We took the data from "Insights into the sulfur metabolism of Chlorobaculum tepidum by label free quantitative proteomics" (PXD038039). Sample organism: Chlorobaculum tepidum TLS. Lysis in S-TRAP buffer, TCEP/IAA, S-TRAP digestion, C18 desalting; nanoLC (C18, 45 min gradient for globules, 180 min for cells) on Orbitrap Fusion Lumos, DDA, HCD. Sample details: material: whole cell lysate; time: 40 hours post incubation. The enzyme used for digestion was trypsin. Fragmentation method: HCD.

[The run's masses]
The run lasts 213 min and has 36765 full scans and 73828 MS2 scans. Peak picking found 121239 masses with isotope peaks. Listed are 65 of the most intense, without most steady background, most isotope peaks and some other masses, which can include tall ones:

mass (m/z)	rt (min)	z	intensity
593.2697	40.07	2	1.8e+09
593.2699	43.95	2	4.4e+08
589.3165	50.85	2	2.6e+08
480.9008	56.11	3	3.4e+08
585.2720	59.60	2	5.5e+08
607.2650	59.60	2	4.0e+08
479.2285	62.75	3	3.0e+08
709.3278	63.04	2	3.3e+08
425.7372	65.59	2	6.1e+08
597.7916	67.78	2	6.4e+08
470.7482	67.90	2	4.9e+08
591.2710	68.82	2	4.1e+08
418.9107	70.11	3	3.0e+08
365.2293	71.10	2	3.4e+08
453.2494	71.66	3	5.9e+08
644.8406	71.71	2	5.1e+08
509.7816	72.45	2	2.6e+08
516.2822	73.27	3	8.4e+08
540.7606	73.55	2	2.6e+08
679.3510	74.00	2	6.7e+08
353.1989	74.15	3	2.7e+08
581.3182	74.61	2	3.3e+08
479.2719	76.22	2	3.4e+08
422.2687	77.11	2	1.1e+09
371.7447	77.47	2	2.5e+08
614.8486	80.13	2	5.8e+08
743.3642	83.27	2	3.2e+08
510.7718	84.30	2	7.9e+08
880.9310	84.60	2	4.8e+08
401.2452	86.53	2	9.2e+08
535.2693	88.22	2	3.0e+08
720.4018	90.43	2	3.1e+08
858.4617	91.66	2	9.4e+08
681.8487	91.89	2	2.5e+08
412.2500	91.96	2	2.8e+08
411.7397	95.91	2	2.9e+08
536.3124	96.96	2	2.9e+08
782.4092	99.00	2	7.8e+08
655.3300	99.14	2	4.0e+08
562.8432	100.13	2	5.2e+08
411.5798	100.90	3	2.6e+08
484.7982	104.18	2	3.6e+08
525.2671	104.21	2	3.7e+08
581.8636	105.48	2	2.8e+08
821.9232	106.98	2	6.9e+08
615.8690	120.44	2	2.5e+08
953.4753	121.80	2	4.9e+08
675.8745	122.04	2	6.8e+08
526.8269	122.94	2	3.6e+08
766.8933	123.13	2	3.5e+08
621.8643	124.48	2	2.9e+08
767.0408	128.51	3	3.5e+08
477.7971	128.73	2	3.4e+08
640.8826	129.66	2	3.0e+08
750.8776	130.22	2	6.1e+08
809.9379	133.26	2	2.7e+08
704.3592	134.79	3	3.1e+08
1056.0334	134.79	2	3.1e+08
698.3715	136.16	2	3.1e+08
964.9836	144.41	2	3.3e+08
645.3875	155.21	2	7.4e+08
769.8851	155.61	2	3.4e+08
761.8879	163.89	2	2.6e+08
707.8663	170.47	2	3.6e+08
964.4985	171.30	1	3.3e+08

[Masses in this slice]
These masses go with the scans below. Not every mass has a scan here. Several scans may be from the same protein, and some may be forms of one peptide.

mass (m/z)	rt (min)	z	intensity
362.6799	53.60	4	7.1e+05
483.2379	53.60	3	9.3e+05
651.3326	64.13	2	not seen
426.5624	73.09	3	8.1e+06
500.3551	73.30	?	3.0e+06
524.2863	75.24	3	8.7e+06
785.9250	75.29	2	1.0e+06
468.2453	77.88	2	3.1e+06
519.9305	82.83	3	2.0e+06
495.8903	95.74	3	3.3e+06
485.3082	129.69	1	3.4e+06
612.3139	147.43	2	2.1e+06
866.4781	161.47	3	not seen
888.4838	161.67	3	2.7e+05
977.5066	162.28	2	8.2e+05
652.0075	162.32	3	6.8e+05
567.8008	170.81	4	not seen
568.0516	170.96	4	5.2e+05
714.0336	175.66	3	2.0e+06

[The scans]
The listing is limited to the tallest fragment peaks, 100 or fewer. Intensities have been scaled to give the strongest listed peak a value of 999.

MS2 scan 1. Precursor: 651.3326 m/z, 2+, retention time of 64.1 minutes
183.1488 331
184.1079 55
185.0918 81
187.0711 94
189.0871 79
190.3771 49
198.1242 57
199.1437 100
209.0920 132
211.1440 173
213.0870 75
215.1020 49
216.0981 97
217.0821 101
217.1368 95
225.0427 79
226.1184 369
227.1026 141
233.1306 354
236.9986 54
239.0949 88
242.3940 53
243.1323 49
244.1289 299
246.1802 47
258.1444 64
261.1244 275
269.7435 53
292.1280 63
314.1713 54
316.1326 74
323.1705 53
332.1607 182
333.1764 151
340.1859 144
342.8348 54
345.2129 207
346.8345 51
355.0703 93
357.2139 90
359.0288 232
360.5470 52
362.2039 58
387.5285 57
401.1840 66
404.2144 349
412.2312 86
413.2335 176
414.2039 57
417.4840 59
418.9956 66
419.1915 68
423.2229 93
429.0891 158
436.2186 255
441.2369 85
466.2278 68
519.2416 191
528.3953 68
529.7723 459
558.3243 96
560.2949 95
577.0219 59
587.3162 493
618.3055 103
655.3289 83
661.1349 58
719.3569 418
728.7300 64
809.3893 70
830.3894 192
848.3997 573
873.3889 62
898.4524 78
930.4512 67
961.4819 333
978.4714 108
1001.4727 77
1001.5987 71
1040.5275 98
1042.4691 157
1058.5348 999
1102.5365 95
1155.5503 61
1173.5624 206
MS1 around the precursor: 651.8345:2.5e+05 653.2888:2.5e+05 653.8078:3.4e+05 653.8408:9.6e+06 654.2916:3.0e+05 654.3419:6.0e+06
Shortlist:
- KDPLETVDAGEK	confident
Ions assigned:
183.1488,internal PL-CO
185.0918,internal DP-CO
187.0711,internal DA
211.1440,internal PL
213.0870,internal DP
215.1020,internal VD
226.1184,b2-H2O
227.1026,b2-NH3
243.1323,internal LE
244.1289,b2
258.1444,y2-H2O
323.1705,b3-H2O
333.1764,y3
340.1859,internal PLE
404.2144,y4
441.2369,internal PLET
519.2416,y5
529.7723,y10^2+
618.3055,y6
655.3289,internal PLETVD
719.3569,y7
830.3894,y8-H2O
848.3997,y8
898.4524,b8
961.4819,y9
1040.5275,y10-H2O
1058.5348,y10
1155.5503,b11
1173.5624,y11

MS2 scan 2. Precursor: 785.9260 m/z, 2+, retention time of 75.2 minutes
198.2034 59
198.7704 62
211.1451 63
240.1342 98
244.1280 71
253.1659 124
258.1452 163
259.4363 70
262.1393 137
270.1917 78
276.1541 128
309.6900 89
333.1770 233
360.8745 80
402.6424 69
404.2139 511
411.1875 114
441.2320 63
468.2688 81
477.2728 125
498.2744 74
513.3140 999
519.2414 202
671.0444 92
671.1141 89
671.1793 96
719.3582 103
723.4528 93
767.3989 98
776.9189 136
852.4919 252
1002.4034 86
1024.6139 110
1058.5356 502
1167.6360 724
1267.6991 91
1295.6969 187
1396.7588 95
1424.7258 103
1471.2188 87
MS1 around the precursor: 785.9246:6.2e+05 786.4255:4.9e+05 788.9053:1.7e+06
Against scan 1, the neutral mass is about 269.19 Da heavier. Shared peaks include scan 1's y3, y4, y5, y7 and y10. Shifted by that mass: that scan's b2 to 513.3140 (b4 here), b8 to 1167.6360 (b10 here), b11 to 1424.7258 (b13 here).
Shortlist:
- LRKDPLETVDAGEK	confident
Ions assigned:
211.1451,internal PL
244.1280,internal KD
253.1659,b2-NH3
258.1452,y2-H2O
270.1917,b2
276.1541,y2
333.1770,y3
404.2139,y4
441.2320,internal PLET
468.2688,b8-H2O^2+
477.2728,b8^2+
513.3140,b4
519.2414,y5
719.3582,y7
723.4528,b6
776.9189,p-H2O^2+
852.4919,b7
1058.5356,y10
1167.6360,b10
1267.6991,a12
1295.6969,b12
1424.7258,b13

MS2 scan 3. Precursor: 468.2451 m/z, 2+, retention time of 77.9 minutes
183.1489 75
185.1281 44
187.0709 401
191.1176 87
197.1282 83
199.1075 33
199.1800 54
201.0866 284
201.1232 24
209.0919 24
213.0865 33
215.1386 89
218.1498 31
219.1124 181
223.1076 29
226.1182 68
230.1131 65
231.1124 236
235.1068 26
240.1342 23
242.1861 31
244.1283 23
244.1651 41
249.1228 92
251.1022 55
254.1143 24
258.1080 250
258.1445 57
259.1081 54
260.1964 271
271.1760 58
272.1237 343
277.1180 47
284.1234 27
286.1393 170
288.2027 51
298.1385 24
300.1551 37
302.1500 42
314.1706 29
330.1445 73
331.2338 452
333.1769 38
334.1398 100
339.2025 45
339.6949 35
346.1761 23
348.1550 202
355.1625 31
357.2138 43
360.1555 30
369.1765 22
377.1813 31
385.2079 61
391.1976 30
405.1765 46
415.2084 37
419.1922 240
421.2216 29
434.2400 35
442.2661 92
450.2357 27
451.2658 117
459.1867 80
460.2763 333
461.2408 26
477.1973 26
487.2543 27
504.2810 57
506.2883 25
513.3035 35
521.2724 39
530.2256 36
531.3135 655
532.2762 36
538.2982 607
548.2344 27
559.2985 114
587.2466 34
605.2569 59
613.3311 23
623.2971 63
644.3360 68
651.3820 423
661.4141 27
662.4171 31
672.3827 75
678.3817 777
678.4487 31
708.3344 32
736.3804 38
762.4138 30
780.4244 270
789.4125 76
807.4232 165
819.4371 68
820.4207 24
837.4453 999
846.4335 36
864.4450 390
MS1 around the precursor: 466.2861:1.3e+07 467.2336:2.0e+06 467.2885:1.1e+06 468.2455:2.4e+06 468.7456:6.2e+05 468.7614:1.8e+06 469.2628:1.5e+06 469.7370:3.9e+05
Shortlist:
- AGEFAEALK	confident
Ions assigned:
230.1131,a3
242.1861,y2-H2O
254.1143,internal AEA-H2O
258.1080,b3
260.1964,y2
272.1237,internal AEA
314.1706,internal EAL
330.1445,internal EFA-H2O
331.2338,y3
334.1398,internal GEF
339.6949,y6^2+
348.1550,internal EFA
377.1813,a4
385.2079,internal AEAL
405.1765,b4
419.1922,internal FAEA
442.2661,y4-H2O
460.2763,y4
477.1973,internal EFAE
513.3035,y5-H2O
531.3135,y5
587.2466,b6-H2O
605.2569,b6
678.3817,y6
789.4125,y7-H2O
807.4232,y7
846.4335,y8-H2O
864.4450,y8
Likely interfering peptide: VGEISYIR/2 at m/z 468.76, with b3 286.1393, y2 288.2027, y3 451.2658, y4 538.2982, y5 651.3820, y6 780.4244, y7 837.4453

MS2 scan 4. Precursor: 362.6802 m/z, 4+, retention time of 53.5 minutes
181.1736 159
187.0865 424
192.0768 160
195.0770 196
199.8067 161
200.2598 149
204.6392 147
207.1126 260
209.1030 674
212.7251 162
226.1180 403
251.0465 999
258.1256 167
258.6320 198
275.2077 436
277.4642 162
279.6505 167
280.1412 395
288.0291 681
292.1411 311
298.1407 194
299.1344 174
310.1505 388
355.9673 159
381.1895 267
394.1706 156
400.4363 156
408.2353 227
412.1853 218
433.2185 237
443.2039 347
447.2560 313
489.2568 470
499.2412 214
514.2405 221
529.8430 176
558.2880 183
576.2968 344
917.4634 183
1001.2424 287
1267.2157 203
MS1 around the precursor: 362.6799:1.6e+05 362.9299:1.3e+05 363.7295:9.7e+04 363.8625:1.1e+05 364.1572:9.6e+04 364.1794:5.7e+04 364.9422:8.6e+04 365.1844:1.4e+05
Shortlist:
- TAHAYAAWEGDKK	fairly confident
Ions assigned:
275.2077,y2
279.6505,y5-H2O^2+
280.1412,y5-NH3^2+
292.1411,b3-H2O
310.1505,b3
381.1895,b4
443.2039,internal AHAY
447.2560,y4
558.2880,y5-H2O
576.2968,y5

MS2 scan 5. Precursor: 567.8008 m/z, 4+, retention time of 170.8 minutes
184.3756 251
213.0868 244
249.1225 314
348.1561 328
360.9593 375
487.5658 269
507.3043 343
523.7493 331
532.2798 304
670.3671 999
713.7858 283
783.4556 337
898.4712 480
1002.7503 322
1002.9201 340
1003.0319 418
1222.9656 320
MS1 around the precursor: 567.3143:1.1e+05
Shortlist:
- AGEFAEALKAPVWDIYFGRK	tentative
Ions assigned:
348.1561,internal EFA
507.3043,y4
670.3671,y5
783.4556,y6
898.4712,y7

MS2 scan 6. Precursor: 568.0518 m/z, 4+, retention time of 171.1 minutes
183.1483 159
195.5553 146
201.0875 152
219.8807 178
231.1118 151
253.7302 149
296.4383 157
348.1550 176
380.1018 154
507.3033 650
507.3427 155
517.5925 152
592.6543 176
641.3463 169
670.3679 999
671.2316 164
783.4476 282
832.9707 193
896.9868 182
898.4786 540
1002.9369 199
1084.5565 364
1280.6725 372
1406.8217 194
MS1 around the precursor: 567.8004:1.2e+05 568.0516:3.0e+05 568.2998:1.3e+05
Shortlist:
- AGEFAEALKAPVWDIYFGRK selected as M+1	fairly confident
Ions assigned:
201.0875,internal AE
348.1550,internal EFA
507.3033,y4
670.3679,y5
783.4476,y6
896.9868,y15^2+
898.4786,y7
1084.5565,y8
1280.6725,y10

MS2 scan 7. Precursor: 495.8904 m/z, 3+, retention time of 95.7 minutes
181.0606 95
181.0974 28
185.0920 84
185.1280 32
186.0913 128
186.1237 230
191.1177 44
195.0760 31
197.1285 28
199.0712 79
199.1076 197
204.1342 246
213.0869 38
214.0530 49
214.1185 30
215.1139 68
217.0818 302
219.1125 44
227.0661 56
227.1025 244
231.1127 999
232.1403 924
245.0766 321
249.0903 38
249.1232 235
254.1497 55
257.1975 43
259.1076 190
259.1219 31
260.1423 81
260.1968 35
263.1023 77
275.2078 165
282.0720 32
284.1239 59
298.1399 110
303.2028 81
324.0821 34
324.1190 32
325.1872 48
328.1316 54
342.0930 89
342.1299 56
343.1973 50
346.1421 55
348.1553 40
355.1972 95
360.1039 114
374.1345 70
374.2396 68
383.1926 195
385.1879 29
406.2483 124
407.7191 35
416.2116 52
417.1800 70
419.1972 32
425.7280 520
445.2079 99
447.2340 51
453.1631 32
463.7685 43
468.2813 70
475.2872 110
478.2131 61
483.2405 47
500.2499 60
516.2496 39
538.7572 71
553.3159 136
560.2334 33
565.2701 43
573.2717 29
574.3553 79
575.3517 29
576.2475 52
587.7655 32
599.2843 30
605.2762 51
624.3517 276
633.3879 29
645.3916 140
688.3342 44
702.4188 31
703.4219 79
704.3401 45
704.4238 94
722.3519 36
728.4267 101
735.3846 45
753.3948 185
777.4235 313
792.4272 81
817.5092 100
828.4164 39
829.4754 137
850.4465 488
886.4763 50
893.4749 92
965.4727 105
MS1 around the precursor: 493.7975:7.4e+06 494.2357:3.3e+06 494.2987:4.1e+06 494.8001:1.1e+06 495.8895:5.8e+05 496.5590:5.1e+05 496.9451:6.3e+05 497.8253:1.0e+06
Shortlist:
- EFDEDPEAFMKK	confident
Ions assigned:
249.1232,a2
257.1975,y2-H2O
259.1076,b2-H2O
275.2078,y2
298.1399,internal PEA
324.1190,internal EDP-H2O
342.0930,internal DED-H2O
342.1299,internal EDP
348.1553,internal EAF
360.1039,internal DED
374.1345,b3-H2O
406.2483,y3
425.7280,y7^2+
445.2079,internal PEAF
483.2405,y8^2+
538.7572,y9-H2O^2+
553.3159,y4
576.2475,internal PEAFM
605.2762,y10^2+
624.3517,y5
704.3401,internal PEAFMK
735.3846,y6-H2O
753.3948,y6
850.4465,y7
965.4727,y8

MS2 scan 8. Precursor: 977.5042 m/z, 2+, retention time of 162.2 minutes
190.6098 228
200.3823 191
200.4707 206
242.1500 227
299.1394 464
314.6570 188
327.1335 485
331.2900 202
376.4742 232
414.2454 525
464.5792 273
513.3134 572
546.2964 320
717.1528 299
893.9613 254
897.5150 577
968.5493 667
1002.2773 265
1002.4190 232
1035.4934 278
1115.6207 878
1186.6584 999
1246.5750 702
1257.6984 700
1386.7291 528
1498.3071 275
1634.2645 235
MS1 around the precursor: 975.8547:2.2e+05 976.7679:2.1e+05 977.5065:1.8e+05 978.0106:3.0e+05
Shortlist:
- YYLQEAAFAAALEVPAAR	confident
Ions assigned:
242.1500,internal LQ
299.1394,a2
327.1335,b2
414.2454,y4
513.3134,y5
897.5150,y9
968.5493,y10
1115.6207,y11
1186.6584,y12
1257.6984,y13
1386.7291,y14

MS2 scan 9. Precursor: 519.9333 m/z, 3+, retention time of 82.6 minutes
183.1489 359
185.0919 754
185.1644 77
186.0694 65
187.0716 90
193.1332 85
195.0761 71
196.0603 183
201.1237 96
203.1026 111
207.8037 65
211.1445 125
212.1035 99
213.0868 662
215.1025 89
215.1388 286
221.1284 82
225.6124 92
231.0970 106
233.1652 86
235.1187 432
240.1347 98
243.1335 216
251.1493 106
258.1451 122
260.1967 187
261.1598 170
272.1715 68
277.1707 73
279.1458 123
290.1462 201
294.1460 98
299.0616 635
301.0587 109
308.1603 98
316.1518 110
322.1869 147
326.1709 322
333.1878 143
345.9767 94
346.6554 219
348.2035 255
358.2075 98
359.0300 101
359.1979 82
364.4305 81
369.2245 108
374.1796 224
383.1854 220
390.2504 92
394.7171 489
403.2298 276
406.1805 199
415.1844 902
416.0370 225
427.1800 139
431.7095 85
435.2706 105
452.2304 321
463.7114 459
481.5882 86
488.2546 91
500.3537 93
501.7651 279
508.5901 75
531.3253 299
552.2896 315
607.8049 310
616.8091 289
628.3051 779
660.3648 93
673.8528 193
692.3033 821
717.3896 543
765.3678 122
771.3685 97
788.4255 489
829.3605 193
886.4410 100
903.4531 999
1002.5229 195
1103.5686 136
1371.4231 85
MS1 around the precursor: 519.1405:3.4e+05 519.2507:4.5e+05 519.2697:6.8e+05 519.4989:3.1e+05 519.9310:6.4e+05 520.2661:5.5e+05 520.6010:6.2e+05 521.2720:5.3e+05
Shortlist:
- DPLETVDAGEKIDR	fairly confident
Ions assigned:
185.0919,a2
195.0761,b2-H2O
213.0868,b2
290.1462,y2
308.1603,b3-H2O
316.1518,internal TVD
326.1709,b3
359.1979,y6^2+
394.7171,y7^2+
403.2298,y3
452.2304,y8^2+
481.5882,y13^3+
501.7651,y9^2+
531.3253,y4
552.2896,y10^2+
607.8049,y11-H2O^2+
616.8091,y11^2+
660.3648,y5
717.3896,y6
788.4255,y7
903.4531,y8
1002.5229,y9
1103.5686,y10

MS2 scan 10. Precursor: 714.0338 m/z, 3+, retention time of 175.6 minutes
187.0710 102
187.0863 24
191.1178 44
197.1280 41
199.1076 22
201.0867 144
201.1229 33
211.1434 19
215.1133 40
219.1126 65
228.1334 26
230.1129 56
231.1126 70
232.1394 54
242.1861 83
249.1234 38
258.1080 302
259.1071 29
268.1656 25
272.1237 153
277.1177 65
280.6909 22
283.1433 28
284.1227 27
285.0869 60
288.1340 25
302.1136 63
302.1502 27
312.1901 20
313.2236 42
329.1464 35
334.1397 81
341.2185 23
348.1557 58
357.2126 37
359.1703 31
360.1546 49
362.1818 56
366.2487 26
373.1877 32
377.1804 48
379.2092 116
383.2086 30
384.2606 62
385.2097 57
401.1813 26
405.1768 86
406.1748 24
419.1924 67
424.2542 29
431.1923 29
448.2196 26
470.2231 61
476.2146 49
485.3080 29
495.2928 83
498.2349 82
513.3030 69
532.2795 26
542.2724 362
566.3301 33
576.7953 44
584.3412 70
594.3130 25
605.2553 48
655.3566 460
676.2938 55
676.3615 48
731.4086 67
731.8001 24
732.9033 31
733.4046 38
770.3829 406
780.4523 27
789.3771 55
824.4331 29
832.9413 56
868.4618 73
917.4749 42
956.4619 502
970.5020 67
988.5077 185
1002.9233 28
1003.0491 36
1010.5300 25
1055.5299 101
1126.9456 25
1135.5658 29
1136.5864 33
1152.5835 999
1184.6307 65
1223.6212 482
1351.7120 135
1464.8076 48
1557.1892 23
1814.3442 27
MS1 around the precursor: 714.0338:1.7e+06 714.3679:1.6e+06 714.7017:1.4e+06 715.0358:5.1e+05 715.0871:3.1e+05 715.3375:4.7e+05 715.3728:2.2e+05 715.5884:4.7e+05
Compared with scan 3, the neutral mass is about 1204.60 Da heavier. The peaks in common include scan 3's b3, b4 and b6. Shifted by that mass: that scan's y2 to 1464.8076 (y12 here).
Shortlist:
- AGEFAEALKAPVWDIYFGR	confident
Ions assigned:
187.0710,internal GE
191.1178,internal FA-CO
197.1280,internal PV
201.0867,internal AE
215.1133,y2-NH3
219.1126,internal FA
230.1129,a3
232.1394,y2
242.1861,internal LK
249.1234,internal EF-CO
258.1080,b3
259.1071,internal EF-H2O
268.1656,internal APV
272.1237,internal AEA
277.1177,internal EF
302.1136,internal WD
313.2236,internal ALK
334.1397,internal GEF
348.1557,internal EFA
362.1818,y3-NH3
377.1804,y6-NH3^2+
379.2092,y3
383.2086,internal PVW
384.2606,internal ALKA
385.2097,internal AEAL
401.1813,internal VWD
405.1768,b4
419.1924,internal FAEA
448.2196,a5
470.2231,y7-NH3^2+
476.2146,b5
498.2349,internal PVWD
542.2724,y4
576.7953,y9^2+
605.2553,b6
655.3566,y5
676.2938,b7
676.3615,y11^2+
732.9033,y12^2+
733.4046,y12^2+ isotope
770.3829,y6
789.3771,b8
824.4331,y14-NH3^2+
832.9413,y14^2+
868.4618,y15^2+
917.4749,b9
956.4619,y7
970.5020,b10-H2O
988.5077,b10
1055.5299,y8
1135.5658,y9-NH3
1152.5835,y9
1184.6307,b12
1223.6212,y10
1351.7120,y11
1464.8076,y12

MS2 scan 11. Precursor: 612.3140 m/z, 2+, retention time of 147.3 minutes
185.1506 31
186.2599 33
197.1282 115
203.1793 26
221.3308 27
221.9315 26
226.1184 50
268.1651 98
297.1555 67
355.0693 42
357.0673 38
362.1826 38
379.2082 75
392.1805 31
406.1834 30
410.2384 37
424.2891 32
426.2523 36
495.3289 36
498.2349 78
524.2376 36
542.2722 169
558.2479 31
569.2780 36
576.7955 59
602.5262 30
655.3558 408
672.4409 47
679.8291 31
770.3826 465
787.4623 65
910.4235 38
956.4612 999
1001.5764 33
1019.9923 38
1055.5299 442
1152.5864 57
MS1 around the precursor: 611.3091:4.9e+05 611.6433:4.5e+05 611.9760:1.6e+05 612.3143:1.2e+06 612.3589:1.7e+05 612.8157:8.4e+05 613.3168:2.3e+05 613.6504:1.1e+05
Relative to scan 10, the neutral mass is about 916.47 Da lighter. Recurring here: that scan's y3, y4, y5, y6, y7, y8, y9 and y9^2+. Shifted by that mass: that scan's b12 to 268.1651 (b3 here).
Shortlist:
- APVWDIYFGR	confident
Ions assigned:
197.1282,internal PV
268.1651,b3
362.1826,y3-NH3
379.2082,y3
392.1805,internal DIY
498.2349,internal PVWD
542.2722,y4
576.7955,y9^2+
655.3558,y5
770.3826,y6
956.4612,y7
1055.5299,y8
1152.5864,y9

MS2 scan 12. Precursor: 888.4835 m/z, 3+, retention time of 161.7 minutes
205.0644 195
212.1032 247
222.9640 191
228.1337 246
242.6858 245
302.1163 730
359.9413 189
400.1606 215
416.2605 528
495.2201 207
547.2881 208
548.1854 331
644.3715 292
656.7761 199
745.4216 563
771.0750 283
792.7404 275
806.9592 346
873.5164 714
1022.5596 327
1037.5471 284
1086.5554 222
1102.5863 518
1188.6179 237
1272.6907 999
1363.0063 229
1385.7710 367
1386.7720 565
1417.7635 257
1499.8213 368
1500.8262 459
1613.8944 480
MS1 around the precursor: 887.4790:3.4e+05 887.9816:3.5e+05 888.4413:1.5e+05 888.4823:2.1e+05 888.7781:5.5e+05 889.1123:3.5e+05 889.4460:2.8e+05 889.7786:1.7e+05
Shortlist: no confident match
Seems to contain ions of: ASM(+15.99)PGMMDTILNLGLNDKTVEGLAR/3 at m/z 888.44, with y4 416.2605, y6 644.3715, y7 745.4216, y8 873.5164, y10 1102.5863, y12 1272.6907, y13 1385.7710, y14 1499.8213

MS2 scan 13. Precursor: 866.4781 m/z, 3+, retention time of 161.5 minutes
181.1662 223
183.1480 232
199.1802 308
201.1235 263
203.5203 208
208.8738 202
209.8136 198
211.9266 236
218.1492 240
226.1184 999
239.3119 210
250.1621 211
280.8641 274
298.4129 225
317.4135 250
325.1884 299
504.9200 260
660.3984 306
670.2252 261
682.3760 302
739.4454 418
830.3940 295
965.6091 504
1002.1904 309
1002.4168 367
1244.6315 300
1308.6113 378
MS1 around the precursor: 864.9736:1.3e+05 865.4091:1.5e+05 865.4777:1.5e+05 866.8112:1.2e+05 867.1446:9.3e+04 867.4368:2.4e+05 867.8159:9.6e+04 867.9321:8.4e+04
Shortlist:
- KIVAAQQLLPQVTM(+15.99)DDAVLTDIAK	tentative
Ions assigned:
201.1235,y2-NH3
218.1492,y2
325.1884,internal PQV
660.3984,y6
739.4454,b7
965.6091,b9
1244.6315,y12-CH4SO
1308.6113,y12

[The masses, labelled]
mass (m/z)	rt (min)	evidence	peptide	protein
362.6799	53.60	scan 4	TAHAYAAWEGDKK	bchI
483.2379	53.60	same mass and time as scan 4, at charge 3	TAHAYAAWEGDKK	bchI
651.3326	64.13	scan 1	KDPLETVDAGEK	bchI
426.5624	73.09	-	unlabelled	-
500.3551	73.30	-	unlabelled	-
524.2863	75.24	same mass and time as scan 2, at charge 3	LRKDPLETVDAGEK	bchI
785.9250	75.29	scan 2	LRKDPLETVDAGEK	bchI
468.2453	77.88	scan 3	AGEFAEALK	CRISPR-associated protein, CT1976 family (Q8KB22)
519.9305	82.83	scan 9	DPLETVDAGEKIDR	bchI
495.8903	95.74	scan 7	EFDEDPEAFMKK	bchI
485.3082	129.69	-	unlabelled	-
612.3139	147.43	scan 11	APVWDIYFGR	CRISPR-associated protein, CT1976 family (Q8KB22)
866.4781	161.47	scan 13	KIVAAQQLLPQVTM(+15.99)DDAVLTDIAK (uncertain)	bchI, if the peptide is right
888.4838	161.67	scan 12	unlabelled	-
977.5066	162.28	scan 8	YYLQEAAFAAALEVPAAR	CRISPR-associated protein, CT1976 family (Q8KB22)
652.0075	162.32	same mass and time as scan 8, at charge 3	YYLQEAAFAAALEVPAAR	CRISPR-associated protein, CT1976 family (Q8KB22)
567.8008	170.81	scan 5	AGEFAEALKAPVWDIYFGRK (uncertain)	CRISPR-associated protein, CT1976 family (Q8KB22), if the peptide is right
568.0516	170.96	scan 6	AGEFAEALKAPVWDIYFGRK selected as M+1	CRISPR-associated protein, CT1976 family (Q8KB22)
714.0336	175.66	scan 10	AGEFAEALKAPVWDIYFGR	CRISPR-associated protein, CT1976 family (Q8KB22)

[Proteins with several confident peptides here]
- Scans 1, 2, 4, 7 and 9: 5 peptides of Magnesium-chelatase 38 kDa subunit (bchI, Q93SW1). These scans cover residues 269-280, 333-345 and 363-379 of its 392 residues. Scan 13 may belong here too.
- Scans 3, 6, 8, 10 and 11: 5 peptides of CRISPR-associated protein, CT1976 family (CT1976, Q8KB22). These scans cover residues 120-157 of its 238 residues. Scan 5 may belong here too.